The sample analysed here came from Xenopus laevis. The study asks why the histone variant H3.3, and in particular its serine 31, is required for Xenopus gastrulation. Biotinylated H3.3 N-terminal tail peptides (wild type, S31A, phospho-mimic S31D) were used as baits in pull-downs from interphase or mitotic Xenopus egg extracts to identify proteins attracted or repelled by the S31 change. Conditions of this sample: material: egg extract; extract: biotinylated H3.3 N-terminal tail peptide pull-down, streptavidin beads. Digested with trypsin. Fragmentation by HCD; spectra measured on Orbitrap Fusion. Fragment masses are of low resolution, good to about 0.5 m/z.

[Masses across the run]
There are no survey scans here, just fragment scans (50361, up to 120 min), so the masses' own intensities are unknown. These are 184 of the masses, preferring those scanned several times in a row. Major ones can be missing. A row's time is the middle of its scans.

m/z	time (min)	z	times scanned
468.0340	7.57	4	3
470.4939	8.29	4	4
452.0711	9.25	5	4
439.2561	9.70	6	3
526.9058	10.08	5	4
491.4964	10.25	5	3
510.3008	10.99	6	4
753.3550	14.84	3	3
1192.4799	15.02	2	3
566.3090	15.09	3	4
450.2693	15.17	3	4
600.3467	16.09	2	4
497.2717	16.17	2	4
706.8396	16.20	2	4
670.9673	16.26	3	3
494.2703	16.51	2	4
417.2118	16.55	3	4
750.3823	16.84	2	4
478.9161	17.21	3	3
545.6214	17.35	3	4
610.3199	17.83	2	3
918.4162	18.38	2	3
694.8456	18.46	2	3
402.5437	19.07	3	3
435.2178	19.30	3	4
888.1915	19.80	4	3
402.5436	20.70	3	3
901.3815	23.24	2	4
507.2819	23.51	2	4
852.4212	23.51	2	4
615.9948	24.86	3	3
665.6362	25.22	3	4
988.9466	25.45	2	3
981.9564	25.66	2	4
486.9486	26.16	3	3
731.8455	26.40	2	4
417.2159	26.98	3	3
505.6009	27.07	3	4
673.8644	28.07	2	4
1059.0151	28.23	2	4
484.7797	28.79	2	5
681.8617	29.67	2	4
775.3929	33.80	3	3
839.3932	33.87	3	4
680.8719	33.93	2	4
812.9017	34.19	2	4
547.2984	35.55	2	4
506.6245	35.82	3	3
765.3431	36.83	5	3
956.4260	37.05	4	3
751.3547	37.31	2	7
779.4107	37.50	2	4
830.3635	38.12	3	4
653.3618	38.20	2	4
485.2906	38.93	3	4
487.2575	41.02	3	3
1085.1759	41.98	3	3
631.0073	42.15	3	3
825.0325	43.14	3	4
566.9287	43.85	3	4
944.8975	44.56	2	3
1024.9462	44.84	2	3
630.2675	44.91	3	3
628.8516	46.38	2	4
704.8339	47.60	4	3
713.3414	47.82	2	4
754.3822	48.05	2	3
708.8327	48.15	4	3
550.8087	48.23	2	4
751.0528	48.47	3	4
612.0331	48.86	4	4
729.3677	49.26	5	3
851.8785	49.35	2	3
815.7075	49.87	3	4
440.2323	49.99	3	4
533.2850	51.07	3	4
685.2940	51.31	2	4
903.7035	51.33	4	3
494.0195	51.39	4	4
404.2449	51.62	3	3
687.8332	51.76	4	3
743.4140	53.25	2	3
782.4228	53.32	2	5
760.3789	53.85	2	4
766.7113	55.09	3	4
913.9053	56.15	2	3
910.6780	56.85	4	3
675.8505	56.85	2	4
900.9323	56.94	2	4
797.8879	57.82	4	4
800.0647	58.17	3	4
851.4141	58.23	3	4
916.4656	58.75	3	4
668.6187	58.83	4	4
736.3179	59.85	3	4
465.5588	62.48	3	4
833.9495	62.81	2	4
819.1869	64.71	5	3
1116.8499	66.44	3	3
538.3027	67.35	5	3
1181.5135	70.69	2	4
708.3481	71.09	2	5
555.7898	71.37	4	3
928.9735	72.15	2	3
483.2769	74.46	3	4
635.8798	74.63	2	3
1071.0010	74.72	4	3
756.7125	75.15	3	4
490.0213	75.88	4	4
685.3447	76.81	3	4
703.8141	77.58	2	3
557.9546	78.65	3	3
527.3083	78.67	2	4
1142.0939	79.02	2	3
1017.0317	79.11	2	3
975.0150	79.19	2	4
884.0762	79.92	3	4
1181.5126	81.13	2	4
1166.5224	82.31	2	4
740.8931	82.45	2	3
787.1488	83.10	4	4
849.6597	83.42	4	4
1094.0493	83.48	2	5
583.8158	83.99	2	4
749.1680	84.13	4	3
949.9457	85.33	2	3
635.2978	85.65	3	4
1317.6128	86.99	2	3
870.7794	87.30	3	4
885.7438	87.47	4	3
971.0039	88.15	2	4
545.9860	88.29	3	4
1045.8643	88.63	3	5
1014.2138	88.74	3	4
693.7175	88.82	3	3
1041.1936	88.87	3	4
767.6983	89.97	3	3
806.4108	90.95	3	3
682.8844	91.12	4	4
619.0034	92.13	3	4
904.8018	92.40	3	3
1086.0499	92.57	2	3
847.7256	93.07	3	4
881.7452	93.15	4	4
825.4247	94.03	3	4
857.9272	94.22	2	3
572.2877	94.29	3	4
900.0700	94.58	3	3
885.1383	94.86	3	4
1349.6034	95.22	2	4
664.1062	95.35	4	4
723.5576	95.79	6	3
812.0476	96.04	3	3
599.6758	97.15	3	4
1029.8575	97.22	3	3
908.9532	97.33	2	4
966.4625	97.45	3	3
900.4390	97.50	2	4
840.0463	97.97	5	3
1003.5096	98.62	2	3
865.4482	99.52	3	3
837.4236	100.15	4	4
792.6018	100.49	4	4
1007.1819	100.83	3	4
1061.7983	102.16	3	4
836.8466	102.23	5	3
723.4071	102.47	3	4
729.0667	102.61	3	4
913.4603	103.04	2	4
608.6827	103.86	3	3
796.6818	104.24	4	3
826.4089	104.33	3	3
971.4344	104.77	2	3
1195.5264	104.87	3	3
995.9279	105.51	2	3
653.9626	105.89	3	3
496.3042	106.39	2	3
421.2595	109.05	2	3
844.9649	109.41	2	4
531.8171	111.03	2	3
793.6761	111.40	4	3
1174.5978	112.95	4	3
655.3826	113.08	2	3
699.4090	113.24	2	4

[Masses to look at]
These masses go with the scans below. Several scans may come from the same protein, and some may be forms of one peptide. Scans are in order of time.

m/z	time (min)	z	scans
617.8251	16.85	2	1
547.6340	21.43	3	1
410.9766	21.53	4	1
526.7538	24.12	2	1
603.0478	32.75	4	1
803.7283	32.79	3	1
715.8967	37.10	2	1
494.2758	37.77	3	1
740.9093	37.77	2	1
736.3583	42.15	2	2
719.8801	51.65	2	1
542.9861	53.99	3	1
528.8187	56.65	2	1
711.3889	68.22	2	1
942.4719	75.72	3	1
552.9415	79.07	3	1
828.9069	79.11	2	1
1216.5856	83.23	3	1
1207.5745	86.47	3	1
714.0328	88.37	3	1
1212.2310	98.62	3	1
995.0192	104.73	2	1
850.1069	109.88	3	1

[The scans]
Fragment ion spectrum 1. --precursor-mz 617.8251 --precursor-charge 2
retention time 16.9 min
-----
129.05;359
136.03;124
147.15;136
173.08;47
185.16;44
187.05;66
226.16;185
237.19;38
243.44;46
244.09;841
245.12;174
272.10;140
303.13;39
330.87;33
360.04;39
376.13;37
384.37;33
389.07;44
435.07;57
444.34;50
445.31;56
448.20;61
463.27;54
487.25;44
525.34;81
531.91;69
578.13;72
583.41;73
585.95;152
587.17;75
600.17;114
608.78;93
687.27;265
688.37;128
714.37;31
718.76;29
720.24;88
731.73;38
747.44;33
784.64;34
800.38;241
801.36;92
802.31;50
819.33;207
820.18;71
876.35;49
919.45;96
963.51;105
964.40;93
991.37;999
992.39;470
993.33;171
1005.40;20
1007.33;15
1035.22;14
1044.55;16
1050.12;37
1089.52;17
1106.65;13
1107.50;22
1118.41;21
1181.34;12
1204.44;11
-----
Hits:
#1 GDVYLTARDPK: very strong, 99%
Assignments: y1-H2O at 129.05; immonium Y at 136.03; y1 at 147.15; b2 at 173.08; y2-H2O at 226.16; y2 or a3 at 244.09; b3 at 272.10; b4 at 435.07; y9++ at 531.91; p-H2O++ at 608.78; y6 at 687.27; y6 M+1 at 688.37; b7 at 720.24; y7 at 800.38; y7 M+1 at 801.36; b8 at 876.35; y8 at 963.51; b9 at 991.37; b9 M+1 at 992.39; y9-H2O at 1044.55

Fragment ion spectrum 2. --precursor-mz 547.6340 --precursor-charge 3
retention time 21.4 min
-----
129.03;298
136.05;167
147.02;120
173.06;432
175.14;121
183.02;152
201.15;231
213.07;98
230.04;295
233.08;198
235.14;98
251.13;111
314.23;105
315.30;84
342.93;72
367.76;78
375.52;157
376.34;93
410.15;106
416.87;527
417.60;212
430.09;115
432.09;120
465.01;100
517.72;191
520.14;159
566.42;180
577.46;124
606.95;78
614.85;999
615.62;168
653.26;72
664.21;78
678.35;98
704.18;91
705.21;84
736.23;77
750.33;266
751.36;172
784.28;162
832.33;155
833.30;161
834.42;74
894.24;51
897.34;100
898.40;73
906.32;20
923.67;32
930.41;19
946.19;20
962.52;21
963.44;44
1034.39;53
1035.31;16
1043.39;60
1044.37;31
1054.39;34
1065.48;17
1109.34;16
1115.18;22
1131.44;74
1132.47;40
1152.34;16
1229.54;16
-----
Hits:
#1 TVLVPPHLAHGESGAR: very strong, 99%
Assignments: a2 at 173.06; y1 at 175.14; b2-H2O at 183.02; b2 at 201.15; b3 at 314.23; b9++ at 465.01; y10++ at 517.72; y11++ at 566.42; y12++ at 614.85; y13++ at 664.21; y8 at 784.28; y9 at 897.34; y9 M+1 at 898.40; y10 at 1034.39; y10 M+1 at 1035.31; y11 at 1131.44; y11 M+1 at 1132.47

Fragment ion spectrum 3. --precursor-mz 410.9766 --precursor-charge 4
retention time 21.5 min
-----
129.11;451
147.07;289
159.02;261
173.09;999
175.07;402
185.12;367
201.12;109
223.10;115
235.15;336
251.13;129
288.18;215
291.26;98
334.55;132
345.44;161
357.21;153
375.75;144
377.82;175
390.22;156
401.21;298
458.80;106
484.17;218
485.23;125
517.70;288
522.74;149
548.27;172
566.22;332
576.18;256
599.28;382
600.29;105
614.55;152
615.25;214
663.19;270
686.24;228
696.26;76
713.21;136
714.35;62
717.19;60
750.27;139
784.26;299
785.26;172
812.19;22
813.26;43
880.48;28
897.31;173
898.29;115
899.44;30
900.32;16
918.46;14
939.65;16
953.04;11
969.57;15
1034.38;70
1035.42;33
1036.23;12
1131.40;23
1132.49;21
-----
Same neutral mass as scan 2, at another charge and at about the same time. The peaks in common include that scan's y1, y8, y9, y10, y10++, y11, y11++ and y12++.
Hits:
#1 TVLVPPHLAHGESGAR: very strong, 99%
Assignments: a2 at 173.09; y1 at 175.07; b2 at 201.12; y10+++ at 345.44; y7++ at 357.21; y11+++ at 377.82; y4 at 390.22; y10++ at 517.70; y11++ at 566.22; y6 at 576.18; y12++ at 615.25; y7-NH3 at 696.26; y7 at 713.21; y7 M+1 at 714.35; y8 at 784.26; y8 M+1 at 785.26; y9-NH3 at 880.48; y9 at 897.31; y9 M+1 at 898.29; y10 at 1034.38; y10 M+1 at 1035.42; y11 at 1131.40

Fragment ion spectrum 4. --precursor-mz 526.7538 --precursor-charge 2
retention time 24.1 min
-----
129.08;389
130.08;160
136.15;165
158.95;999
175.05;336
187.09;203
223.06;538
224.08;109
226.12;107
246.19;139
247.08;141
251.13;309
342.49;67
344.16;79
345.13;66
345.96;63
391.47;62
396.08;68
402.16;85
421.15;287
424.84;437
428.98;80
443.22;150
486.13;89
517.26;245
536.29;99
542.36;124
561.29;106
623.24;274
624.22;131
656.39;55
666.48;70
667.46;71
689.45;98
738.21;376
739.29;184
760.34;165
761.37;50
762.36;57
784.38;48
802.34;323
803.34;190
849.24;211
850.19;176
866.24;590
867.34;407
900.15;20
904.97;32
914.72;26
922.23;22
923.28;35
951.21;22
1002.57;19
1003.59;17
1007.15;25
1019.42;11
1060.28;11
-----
Hits:
#1 SVQDSDFVR: very strong, 99%
Assignments: a2 at 158.95; y1 at 175.05; b2 at 187.09; a4 at 402.16; y3 at 421.15; b5 at 517.26; y4 at 536.29; y5 at 623.24; y5 M+1 at 624.22; y6 at 738.21; y6 M+1 at 739.29; b7-NH3 at 762.36; y7-NH3 at 849.24; y7 at 866.24; y7 M+1 at 867.34

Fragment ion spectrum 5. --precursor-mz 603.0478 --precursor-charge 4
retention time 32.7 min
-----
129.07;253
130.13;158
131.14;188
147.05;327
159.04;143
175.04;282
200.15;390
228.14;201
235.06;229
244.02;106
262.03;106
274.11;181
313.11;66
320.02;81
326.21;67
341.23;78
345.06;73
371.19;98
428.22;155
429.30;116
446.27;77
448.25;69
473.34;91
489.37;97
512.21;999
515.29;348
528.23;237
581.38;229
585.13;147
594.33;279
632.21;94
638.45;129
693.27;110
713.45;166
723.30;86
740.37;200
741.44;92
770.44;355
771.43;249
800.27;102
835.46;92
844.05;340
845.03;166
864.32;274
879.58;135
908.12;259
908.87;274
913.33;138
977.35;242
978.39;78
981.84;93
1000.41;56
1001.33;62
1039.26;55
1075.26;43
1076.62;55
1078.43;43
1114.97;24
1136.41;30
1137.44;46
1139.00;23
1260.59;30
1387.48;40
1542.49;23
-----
Hits:
#1 SSSADFGAFNSTTHSTAPSKPALK: very strong, 99%
Assignments: y1-H2O at 129.07; y1 at 147.05; b2 at 175.04; b3-H2O at 244.02; b3 at 262.03; y4 at 428.22; b5 at 448.25; y20+++ at 693.27; y14++ at 713.45; b8 at 723.30; y7 at 740.37; y7 M+1 at 741.44; y15++ at 770.44; b16++ at 800.27; b17++ at 835.46; y16++ at 844.05; y17++ at 879.58; y18++ at 908.12; y19++ at 981.84; y20++ at 1039.26; y11 at 1136.41

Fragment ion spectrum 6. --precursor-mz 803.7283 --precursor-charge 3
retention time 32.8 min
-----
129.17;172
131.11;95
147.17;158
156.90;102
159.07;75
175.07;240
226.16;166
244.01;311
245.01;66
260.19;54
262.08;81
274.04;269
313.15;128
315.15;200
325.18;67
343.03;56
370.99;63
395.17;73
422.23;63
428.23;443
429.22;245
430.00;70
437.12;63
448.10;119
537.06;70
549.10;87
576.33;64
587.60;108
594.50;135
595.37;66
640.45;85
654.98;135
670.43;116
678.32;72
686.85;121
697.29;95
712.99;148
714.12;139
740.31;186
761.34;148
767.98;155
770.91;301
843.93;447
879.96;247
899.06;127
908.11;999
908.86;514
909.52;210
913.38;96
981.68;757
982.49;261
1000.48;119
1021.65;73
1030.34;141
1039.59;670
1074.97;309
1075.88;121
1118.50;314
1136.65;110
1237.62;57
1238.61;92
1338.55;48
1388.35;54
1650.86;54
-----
Same neutral mass as scan 5, at another charge and at about the same time. Shared peaks include that scan's b5, y1, y4, y11, y16++, y17++, y18++ and y19++.
Hits:
#1 SSSADFGAFNSTTHSTAPSKPALK: very strong, 99%
Assignments: y1-H2O at 129.17; y1 at 147.17; b2-H2O at 156.90; b2 at 175.07; b3-H2O at 244.01; y2 at 260.19; b3 at 262.08; y3-H2O at 313.15; b4-H2O at 315.15; y7++ at 370.99; y4 at 428.23; b5 at 448.10; y19+++ at 654.98; b14-NH3++ or b14-H2O++ at 697.29; y7 or b15-H2O++ at 740.31; y15-H2O++ at 761.34; y16++ at 843.93; y17++ at 879.96; y18-H2O++ at 899.06; y18++ at 908.11; y19++ at 981.68; y21++ at 1074.97; y22++ at 1118.50; y11 at 1136.65; y12 at 1237.62; y13 at 1338.55

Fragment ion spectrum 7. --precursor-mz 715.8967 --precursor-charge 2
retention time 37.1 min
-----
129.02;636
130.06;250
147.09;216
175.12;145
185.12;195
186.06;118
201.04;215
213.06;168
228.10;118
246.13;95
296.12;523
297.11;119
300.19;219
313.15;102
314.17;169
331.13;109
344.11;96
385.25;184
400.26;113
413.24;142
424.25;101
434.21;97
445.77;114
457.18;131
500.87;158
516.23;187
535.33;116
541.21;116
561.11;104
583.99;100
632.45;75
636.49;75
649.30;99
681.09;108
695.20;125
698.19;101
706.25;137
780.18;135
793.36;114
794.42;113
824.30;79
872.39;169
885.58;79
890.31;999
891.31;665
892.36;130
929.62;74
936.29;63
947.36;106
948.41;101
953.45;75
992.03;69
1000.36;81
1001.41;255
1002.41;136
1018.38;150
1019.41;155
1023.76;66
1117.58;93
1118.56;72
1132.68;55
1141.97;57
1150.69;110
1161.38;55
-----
Hits:
#1 LSLVQPSGGSASTVK: very strong, 99%
Assignments: y1-H2O at 129.02; y1 at 147.09; b2 at 201.04; y2-H2O at 228.10; y2 at 246.13; b3-H2O at 296.12; b3 at 314.17; a4 at 385.25; b4 at 413.24; y4 at 434.21; y10++ at 445.77; b5 at 541.21; y7 at 649.30; y8 at 706.25; y9 at 793.36; y10-H2O at 872.39; y10 at 890.31; y10 M+1 at 891.31; y11-NH3 at 1001.41; y11-NH3 M+1 at 1002.41; y11 at 1018.38; y12 at 1117.58; y12 M+1 at 1118.56

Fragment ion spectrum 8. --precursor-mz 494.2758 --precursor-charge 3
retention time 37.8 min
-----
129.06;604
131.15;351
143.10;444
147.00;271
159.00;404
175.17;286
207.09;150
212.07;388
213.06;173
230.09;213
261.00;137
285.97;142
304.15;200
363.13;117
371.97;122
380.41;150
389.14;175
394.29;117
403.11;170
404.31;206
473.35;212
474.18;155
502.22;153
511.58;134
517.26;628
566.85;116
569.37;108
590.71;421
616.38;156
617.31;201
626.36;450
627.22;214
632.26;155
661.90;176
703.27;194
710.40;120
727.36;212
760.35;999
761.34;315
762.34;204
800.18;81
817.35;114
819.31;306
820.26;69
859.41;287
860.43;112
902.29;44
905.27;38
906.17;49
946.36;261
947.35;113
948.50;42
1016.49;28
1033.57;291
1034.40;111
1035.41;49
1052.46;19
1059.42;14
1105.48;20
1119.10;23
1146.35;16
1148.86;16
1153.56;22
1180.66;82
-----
Hits:
#1 ASAAFSSVGSVITRK: very strong, 99%
Assignments: y1-H2O at 129.06; y1 at 147.00; b2 at 159.00; b3-H2O at 212.07; b3 at 230.09; y11+++ at 394.29; y3 at 404.31; y4 at 517.26; y11++ at 590.71; y5 at 616.38; y12-H2O++ at 617.31; y12++ at 626.36; y13++ at 661.90; y6 or b8-H2O at 703.27; y7 at 760.35; y7 M+1 at 761.34; y8 at 859.41; y8 M+1 at 860.43; b11-H2O or y9 at 946.36; y10-NH3 at 1016.49; y10 at 1033.57; y10 M+1 at 1034.40; b12-H2O at 1059.42; y11 at 1180.66

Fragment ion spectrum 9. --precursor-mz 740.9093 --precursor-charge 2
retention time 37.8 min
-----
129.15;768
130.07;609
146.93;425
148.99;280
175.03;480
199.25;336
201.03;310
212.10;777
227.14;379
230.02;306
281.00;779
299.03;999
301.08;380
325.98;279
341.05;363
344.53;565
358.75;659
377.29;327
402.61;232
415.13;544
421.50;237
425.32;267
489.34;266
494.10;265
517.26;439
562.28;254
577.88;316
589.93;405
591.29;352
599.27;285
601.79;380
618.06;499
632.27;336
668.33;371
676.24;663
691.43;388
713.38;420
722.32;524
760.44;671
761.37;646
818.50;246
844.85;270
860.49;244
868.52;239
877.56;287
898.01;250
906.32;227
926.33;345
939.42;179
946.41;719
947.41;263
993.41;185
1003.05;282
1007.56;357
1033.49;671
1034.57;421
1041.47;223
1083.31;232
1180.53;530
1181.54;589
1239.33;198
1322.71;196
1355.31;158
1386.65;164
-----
The same neutral mass as scan 8, at another charge and at about the same time. Shared peaks include scan 8's b3, y1, y4, y7, y10 and y11.
Hits:
#1 ASAAFSSVGSVITRK: very strong, 99%
Assignments: y1 at 146.93; b3-H2O at 212.10; b3 at 230.02; b4 at 301.08; y4 at 517.26; y5-NH3 at 599.27; y7 at 760.44; y9 at 946.41; y9 M+1 at 947.41; y10 at 1033.49; y10 M+1 at 1034.57; y11 at 1180.53; y13 at 1322.71

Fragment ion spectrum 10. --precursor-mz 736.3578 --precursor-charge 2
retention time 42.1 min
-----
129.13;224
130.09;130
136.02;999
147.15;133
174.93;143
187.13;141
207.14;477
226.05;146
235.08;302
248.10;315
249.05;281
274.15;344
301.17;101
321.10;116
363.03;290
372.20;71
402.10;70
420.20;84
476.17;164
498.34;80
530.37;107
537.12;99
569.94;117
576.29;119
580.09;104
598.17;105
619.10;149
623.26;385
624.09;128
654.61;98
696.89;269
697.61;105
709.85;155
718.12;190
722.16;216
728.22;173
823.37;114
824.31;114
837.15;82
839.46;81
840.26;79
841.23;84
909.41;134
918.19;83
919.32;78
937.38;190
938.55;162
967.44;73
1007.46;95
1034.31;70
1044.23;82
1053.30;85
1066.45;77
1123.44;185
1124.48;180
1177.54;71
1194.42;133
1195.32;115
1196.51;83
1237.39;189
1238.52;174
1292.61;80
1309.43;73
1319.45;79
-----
Hits:
#1 YANGENTVFIDTK: very strong, 99%
Assignments: y1 at 147.15; a2 at 207.14; b2 at 235.08; y2 at 248.10; a3 at 321.10; y3 at 363.03; y4 at 476.17; y11++ at 619.10; y5 at 623.26; y5 M+1 at 624.09; y6 or a7 at 722.16; y7 at 823.37; y8 at 937.38; y9 at 1066.45; y10 at 1123.44; y11 at 1237.39; y11 M+1 at 1238.52

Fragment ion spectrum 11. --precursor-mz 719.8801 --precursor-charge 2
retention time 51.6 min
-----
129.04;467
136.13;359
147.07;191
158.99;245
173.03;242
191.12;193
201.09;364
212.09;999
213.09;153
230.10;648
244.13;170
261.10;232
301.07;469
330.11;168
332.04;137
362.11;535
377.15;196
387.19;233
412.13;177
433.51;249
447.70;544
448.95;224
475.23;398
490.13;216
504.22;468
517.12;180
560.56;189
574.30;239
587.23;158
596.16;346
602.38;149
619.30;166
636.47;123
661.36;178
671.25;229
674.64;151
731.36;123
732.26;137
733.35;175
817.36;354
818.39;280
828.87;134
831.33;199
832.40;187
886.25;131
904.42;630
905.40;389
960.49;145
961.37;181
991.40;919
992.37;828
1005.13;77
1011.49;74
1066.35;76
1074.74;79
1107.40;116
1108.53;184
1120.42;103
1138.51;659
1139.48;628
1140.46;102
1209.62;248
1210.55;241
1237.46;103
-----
Hits:
#1 ASAAFSSVGSVITNK: very strong, 99%
Assignments: y1-H2O at 129.04; y1 at 147.07; b2 at 158.99; b3-H2O at 212.09; b3 at 230.10; y2-NH3 at 244.13; y2 at 261.10; b4 at 301.07; y3 at 362.11; y4 at 475.23; b6-H2O at 517.12; y5 at 574.30; y6 at 661.36; y8 at 817.36; y9 at 904.42; y9 M+1 at 905.40; y10 at 991.40; y11 at 1138.51; y12 at 1209.62

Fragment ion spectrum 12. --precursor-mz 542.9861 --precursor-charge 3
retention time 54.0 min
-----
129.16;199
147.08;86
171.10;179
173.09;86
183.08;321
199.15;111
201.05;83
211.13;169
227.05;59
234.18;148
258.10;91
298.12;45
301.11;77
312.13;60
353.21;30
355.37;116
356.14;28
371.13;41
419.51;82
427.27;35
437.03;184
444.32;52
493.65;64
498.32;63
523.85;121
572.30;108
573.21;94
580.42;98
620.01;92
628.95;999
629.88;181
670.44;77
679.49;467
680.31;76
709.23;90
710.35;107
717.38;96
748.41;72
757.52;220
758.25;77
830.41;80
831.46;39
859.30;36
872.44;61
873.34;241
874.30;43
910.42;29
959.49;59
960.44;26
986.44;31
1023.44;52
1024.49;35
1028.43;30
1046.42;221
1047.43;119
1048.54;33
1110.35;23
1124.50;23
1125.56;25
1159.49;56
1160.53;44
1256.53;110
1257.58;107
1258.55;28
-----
Hits:
#1 LGVTPLSELKQNISK: very strong, 99%
Assignments: y1-H2O at 129.16; y1 at 147.08; b2 at 171.10; y2 at 234.18; b4-H2O at 353.21; b4 at 371.13; y9++ at 523.85; y5-NH3 at 572.30; y10++ at 580.42; y11-H2O++ at 620.01; y11++ at 628.95; y12-H2O++ at 670.44; y12++ at 679.49; y6 at 717.38; y14-H2O++ at 748.41; y14++ at 757.52; y7 at 830.41; y7 M+1 at 831.46; b9 at 910.42; y8 at 959.49; y8 M+1 at 960.44; y9 at 1046.42; y9 M+1 at 1047.43; y10 at 1159.49; y10 M+1 at 1160.53; y11 at 1256.53; y11 M+1 at 1257.58

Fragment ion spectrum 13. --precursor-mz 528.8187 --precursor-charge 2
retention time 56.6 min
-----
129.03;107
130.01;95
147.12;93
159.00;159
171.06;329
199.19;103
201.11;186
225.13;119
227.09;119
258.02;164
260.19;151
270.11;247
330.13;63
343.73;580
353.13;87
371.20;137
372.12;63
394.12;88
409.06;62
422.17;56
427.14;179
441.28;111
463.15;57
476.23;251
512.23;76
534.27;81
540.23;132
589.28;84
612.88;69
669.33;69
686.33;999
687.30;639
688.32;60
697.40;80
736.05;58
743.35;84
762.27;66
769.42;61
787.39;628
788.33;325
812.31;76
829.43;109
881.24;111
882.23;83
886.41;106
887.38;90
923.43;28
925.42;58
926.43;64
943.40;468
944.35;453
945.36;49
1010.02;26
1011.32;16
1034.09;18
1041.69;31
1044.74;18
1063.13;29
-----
Relative to scan 12, the neutral mass is about 570.31 Da lighter. Recurring here: scan 12's b2, b4 and y1. Shifted by that mass, divided by the ion's charge: scan 12's y7 to 260.19 (y2 here), y9 to 476.23 (y4 here), y10 to 589.28 (y5 here), y11 to 686.33 (y6 here), y11++ to 343.73 (y6++ here).
Hits:
#1 LGVTPLSELK: very strong, 99%
Assignments: y1-H2O at 129.03; y1 at 147.12; b2 at 171.06; y2 at 260.19; b3 at 270.11; y6++ at 343.73; b4-H2O at 353.13; b4 at 371.20; y7++ at 394.12; y4 at 476.23; y5 at 589.28; y6-NH3 at 669.33; y6 at 686.33; y7 at 787.39; y7 M+1 at 788.33; y8 at 886.41; y9-H2O at 925.42; y9-NH3 at 926.43; y9 at 943.40

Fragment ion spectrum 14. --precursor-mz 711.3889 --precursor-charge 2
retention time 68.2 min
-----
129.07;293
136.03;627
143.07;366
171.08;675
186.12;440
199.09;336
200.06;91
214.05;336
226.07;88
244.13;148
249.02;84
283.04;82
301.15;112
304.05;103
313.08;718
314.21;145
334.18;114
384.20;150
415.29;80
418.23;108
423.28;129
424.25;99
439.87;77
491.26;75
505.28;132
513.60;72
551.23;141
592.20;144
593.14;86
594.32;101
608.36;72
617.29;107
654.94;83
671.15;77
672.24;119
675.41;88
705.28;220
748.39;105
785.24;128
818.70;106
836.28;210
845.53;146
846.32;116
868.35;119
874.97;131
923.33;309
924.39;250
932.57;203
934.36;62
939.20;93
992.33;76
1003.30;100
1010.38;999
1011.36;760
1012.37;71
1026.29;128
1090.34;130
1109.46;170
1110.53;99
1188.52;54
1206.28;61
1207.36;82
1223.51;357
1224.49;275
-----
Hits:
#1 VVNVSSMLSSSALK: very strong, 99%
Assignments: y1-H2O at 129.07; a2 at 171.08; b2 at 199.09; b3 at 313.08; a4 at 384.20; y4 at 418.23; y5 at 505.28; y6 at 592.20; y7 at 705.28; y8 at 836.28; y9 at 923.33; y10-H2O at 992.33; y10 at 1010.38; y10 M+1 at 1011.36; y11 at 1109.46; y11 M+1 at 1110.53; y12 at 1223.51; y12 M+1 at 1224.49

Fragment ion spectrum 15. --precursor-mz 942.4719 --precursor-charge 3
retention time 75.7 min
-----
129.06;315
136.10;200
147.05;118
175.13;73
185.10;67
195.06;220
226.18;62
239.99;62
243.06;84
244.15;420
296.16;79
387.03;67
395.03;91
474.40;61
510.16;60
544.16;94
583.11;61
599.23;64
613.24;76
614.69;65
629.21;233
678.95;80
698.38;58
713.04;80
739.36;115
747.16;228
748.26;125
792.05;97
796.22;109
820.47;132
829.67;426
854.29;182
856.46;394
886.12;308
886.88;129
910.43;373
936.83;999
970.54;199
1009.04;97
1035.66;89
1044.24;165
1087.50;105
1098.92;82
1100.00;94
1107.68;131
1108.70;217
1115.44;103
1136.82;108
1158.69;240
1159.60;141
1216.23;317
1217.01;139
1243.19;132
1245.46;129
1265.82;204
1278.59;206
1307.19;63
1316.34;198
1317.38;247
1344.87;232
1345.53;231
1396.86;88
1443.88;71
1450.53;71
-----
Hits: not identified

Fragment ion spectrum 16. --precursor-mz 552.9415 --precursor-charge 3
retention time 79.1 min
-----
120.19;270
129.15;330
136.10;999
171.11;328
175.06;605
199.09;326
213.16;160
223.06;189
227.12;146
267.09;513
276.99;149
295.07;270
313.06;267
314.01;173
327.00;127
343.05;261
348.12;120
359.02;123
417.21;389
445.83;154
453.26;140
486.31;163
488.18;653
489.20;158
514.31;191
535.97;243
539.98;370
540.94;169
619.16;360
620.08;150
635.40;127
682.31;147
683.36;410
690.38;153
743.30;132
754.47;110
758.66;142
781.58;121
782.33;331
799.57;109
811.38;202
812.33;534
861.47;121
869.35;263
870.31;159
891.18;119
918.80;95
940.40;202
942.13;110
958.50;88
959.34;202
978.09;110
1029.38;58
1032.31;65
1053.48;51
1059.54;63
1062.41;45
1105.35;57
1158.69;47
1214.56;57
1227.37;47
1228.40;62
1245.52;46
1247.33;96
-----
Hits:
#1 VVNVSSMASYMALER: very strong, 99%
Assignments: immonium Y at 136.10; a2 at 171.11; y1 at 175.06; b2 at 199.09; b3-H2O at 295.07; b3 at 313.06; b7++ at 359.02; y3 at 417.21; y4 at 488.18; y4 M+1 at 489.20; y5 at 619.16; y5 M+1 at 620.08; y6 at 782.33; y7 at 869.35; y7 M+1 at 870.31; y8 at 940.40; y9-H2O at 1053.48; y11-NH3 at 1228.40; y11 at 1245.52

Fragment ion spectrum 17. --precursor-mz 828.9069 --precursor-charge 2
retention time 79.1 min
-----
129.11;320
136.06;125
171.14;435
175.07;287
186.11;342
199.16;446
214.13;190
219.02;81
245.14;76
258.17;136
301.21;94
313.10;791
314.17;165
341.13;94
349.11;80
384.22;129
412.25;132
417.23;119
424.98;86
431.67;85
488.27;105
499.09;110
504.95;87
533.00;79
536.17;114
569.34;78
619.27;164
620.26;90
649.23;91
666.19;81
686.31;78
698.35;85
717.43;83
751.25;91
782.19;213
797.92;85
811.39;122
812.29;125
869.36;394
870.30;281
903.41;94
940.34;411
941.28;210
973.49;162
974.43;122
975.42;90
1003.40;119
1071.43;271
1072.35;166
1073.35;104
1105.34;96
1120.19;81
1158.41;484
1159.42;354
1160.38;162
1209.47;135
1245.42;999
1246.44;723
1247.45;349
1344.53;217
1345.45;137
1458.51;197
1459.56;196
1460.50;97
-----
The same neutral mass as scan 16, at another charge and at about the same time. Recurring here: scan 16's y1, y3, y4, y5, y6, y7, y8 and y11.
Hits:
#1 VVNVSSMASYMALER: very strong, 99%
Assignments: immonium Y at 136.06; a2 at 171.14; y1 at 175.07; b2 at 199.16; b3 at 313.10; a4 at 384.22; b4 at 412.25; y3 at 417.23; y4 at 488.27; b5 at 499.09; y9++ at 536.17; b6-NH3 at 569.34; y5 at 619.27; y6 at 782.19; y7 at 869.36; y7 M+1 at 870.30; y8 at 940.34; y8 M+1 at 941.28; y9 at 1071.43; y9 M+1 at 1072.35; y10 at 1158.41; y10 M+1 at 1159.42; y11 at 1245.42; y11 M+1 at 1246.44; y12 at 1344.53; y12 M+1 at 1345.45; y13 at 1458.51; y13 M+1 at 1459.56

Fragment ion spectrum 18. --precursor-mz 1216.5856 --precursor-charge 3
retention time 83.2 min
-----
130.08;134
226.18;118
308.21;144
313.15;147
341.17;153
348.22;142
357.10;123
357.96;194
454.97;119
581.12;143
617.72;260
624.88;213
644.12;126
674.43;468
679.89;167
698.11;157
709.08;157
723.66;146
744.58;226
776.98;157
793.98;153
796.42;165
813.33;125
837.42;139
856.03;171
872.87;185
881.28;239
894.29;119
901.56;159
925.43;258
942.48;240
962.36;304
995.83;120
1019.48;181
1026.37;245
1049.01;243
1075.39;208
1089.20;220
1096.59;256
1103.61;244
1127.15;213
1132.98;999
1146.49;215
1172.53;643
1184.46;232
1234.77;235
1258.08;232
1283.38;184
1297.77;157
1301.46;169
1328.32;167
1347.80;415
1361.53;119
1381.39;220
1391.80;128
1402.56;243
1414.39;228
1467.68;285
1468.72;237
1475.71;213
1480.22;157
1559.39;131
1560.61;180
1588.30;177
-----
Hits:
#1 VGGNRQSAGDFEEVLNSAANASATEPLTEKNLETQ: strong, 90%
Assignments: b13++ at 674.43; b14++ at 723.66; b16++ at 837.42; b17++ at 881.28; b10 at 942.48; y8 at 962.36; y9 at 1075.39; y10 at 1172.53; y11 at 1301.46; b13 at 1347.80; y12 at 1402.56; y14 at 1560.61

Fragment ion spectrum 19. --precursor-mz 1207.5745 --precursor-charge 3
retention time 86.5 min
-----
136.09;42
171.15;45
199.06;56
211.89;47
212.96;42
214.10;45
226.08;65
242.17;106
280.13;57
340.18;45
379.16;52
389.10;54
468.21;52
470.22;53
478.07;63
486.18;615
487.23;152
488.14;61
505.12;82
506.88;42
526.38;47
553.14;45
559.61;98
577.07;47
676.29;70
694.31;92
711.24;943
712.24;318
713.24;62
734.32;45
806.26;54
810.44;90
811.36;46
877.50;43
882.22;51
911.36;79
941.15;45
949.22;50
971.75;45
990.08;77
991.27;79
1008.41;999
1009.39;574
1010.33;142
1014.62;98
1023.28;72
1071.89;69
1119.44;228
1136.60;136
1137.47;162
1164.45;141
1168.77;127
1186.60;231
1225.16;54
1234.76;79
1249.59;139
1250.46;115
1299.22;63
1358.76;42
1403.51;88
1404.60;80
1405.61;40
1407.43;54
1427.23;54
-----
Hits:
#1 TSAYESIDQHGTLYDNFTDNVLQPTVPQPNQK: strong, 90%
Assignments: immonium Y at 136.09; b3-H2O at 242.17; y3 at 389.10; y4-H2O at 468.21; y4 at 486.18; y4 M+1 at 487.23; y9++ at 505.12; y6-NH3 at 694.31; y6 at 711.24; y6 M+1 at 712.24; b7-H2O at 734.32; y7 at 810.44; y7 M+1 at 811.36; y8 at 911.36; b17++ at 971.75; y9 at 1008.41; y9 M+1 at 1009.39; y10-NH3 at 1119.44; y10 at 1136.60; b20++ at 1137.47; b21++ at 1186.60; y11 at 1249.59; y11 M+1 at 1250.46; b13 at 1403.51; b13 M+1 at 1404.60

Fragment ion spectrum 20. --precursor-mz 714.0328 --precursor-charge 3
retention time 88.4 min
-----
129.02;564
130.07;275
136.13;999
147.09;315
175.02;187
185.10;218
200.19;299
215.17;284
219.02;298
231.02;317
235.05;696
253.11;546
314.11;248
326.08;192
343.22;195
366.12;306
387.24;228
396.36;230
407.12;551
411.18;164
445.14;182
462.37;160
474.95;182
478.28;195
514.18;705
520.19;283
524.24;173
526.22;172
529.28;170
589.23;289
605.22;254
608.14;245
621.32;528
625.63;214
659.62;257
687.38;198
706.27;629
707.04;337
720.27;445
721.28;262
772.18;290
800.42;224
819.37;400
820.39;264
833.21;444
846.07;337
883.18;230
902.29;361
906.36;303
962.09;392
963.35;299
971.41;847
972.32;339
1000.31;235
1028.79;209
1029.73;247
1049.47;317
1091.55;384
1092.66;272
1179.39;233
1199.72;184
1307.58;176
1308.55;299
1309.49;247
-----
Hits:
#1 VFRSDTITEEELVTLMEK: very strong, 99%
Assignments: y1-H2O at 129.02; y1 at 147.09; a2 at 219.02; y3 at 407.12; y4 at 520.19; b5 at 605.22; y5 at 621.32; b6 at 706.27; y6 at 720.27; y6 M+1 at 721.28; b7 at 819.37; b7 M+1 at 820.39; b9 at 1049.47; y9 at 1091.55; y9 M+1 at 1092.66; b11 at 1307.58

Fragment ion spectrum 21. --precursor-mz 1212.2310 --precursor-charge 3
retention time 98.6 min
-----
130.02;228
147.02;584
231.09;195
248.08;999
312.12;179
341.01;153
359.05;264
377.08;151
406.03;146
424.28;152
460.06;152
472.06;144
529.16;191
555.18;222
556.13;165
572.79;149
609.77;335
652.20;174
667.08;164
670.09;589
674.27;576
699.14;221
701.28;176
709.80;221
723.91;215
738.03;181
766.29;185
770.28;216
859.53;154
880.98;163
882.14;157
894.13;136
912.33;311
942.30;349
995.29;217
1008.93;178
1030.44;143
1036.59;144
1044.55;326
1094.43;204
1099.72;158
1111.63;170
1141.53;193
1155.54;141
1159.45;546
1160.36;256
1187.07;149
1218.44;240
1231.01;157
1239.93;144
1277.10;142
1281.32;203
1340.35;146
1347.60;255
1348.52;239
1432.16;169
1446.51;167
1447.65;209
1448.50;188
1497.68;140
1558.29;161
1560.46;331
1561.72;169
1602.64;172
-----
Hits:
#1 VGGNRQSAGDFEEVLNSAANASATEPLTENDLETQ: strong, 90%
Assignments: y1-NH3 at 130.02; y1 at 147.02; y2-NH3 at 231.09; y2 at 248.08; y3-H2O at 359.05; y3 at 377.08; y4-H2O or b10++ at 472.06; b12++ at 609.77; b13++ at 674.27; b7 at 699.14; y6-H2O at 701.28; b14++ at 723.91; b8 at 770.28; b17++ at 880.98; b10 at 942.30; b20++ at 1008.93; b21++ at 1044.55; y10-H2O at 1141.53; y10 at 1159.45; y10 M+1 at 1160.36; b12 at 1218.44; b13 at 1347.60; b13 M+1 at 1348.52; b14 at 1446.51

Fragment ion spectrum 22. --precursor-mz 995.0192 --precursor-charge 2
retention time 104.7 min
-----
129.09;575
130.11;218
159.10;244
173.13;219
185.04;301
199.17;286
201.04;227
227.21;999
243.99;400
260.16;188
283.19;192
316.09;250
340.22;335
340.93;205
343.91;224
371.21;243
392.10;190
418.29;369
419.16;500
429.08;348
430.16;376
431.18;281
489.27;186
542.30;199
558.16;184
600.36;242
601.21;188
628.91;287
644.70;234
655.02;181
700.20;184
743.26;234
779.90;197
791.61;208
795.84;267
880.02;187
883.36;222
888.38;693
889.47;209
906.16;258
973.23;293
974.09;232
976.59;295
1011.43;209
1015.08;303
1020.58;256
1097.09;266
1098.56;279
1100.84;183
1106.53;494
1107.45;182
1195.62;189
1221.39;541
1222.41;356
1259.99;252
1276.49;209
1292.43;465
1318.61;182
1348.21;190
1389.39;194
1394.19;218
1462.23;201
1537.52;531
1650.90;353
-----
Hits:
#1 IIILDEADSMTSAAQAALR: very strong, 99%
Assignments: a2 at 199.17; b2 at 227.21; b3 at 340.22; y4 at 430.16; y5 at 558.16; y7 at 700.20; b8 at 883.36; y9 at 888.38; y9 M+1 at 889.47; y11 at 1106.53; y11 M+1 at 1107.45; y12 at 1221.39; y12 M+1 at 1222.41; y13 at 1292.43

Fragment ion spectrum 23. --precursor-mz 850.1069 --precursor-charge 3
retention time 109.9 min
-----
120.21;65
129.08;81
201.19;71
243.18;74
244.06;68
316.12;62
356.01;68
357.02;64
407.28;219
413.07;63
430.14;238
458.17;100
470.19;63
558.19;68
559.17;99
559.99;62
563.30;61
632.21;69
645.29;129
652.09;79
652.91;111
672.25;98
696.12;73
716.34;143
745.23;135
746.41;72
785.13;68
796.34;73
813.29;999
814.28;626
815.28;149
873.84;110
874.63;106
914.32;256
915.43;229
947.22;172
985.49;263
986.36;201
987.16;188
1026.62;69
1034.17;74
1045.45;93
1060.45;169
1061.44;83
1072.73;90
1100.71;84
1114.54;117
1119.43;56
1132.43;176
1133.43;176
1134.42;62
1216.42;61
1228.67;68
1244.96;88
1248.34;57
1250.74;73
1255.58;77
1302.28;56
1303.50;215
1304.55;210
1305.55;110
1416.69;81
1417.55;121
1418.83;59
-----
Hits:
#1 KQFDLLSDLGADIFATPASQPSAR: very strong, 99%
Assignments: b2++ at 129.08; y3-NH3 at 316.12; y8++ at 407.28; y4-NH3 at 413.07; y4 at 430.14; y5 at 558.19; b10++ at 559.17; b5 at 632.21; y6 at 645.29; b12++ at 652.09; y13-NH3++ or y13-H2O++ at 672.25; y7 or y14++ at 716.34; b6 or y15++ at 745.23; y8-NH3 at 796.34; y8 at 813.29; y8 M+1 at 814.28; y9 at 914.32; b8 at 947.22; y10 at 985.49; y10 M+1 at 986.36; b9 at 1060.45; b9 M+1 at 1061.44; y21++ at 1072.73; y11-H2O at 1114.54; y11 at 1132.43; b12 at 1303.50; b12 M+1 at 1304.55; b13 at 1416.69

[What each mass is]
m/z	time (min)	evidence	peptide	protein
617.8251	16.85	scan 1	GDVYLTARDPK	cbr1.L
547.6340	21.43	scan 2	TVLVPPHLAHGESGAR	fkbp10.L
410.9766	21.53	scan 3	TVLVPPHLAHGESGAR	fkbp10.L
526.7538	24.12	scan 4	SVQDSDFVR	fkbp10.L
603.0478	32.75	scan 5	SSSADFGAFNSTTHSTAPSKPALK	agfg1.L
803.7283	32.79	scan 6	SSSADFGAFNSTTHSTAPSKPALK	agfg1.L
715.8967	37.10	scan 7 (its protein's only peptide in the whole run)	LSLVQPSGGSASTVK	gtse1.S (rests on one peptide)
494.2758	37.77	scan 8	ASAAFSSVGSVITRK	Tumor protein D52 (A0A974HER5)
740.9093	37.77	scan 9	ASAAFSSVGSVITRK	Tumor protein D52 (A0A974HER5)
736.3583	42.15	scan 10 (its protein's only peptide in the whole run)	YANGENTVFIDTK	osbpl9.S (rests on one peptide)
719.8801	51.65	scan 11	ASAAFSSVGSVITNK	a variant or close relative of Tumor protein D52 (A0A974HER5)
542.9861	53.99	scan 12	LGVTPLSELKQNISK	Tumor protein D52 (A0A974HER5)
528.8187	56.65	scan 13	LGVTPLSELK	Tumor protein D52 (A0A974HER5)
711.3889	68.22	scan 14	VVNVSSMLSSSALK	cbr1.L
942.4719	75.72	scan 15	not assigned	-
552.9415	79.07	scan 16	VVNVSSMASYMALER	a variant or close relative of cbr1.L
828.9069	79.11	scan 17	VVNVSSMASYMALER	a variant or close relative of cbr1.L
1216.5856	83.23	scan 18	VGGNRQSAGDFEEVLNSAANASATEPLTEKNLETQ	Tumor protein D52 (A0A974HER5)
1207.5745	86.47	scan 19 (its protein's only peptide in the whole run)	TSAYESIDQHGTLYDNFTDNVLQPTVPQPNQK	picalml.L (rests on one peptide)
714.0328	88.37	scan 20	VFRSDTITEEELVTLMEK	cbr1.L
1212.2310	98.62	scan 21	VGGNRQSAGDFEEVLNSAANASATEPLTENDLETQ	a variant or close relative of Tumor protein D52 (A0A974HER5)
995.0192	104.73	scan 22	IIILDEADSMTSAAQAALR	rfc4.L
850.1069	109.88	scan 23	KQFDLLSDLGADIFATPASQPSAR	agfg1.L

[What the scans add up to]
- Scans 1, 14, 16, 17 and 20: 4 peptides of carbonyl reductase (NADPH) (cbr1.L, A0A1L8HCF0) or of its close relatives.
- Scans 2, 3 and 4: 2 peptides of peptidylprolyl isomerase (fkbp10.L, Q9I8P8). These scans cover residues 153-161 and 435-450 of its 564 residues.
- Scans 5, 6 and 23: 2 peptides of Arf-GAP domain and FG repeat-containing protein 1 isoform X3 (agfg1.L, A0A8J0VDJ3). These scans cover residues 197-220 and 250-273 of its 514 residues.
- Scans 8, 9, 11, 12, 13, 18 and 21: 6 peptides of Tumor protein D52 (XELAEV_18033823mg, A0A974HER5) or of its close relatives.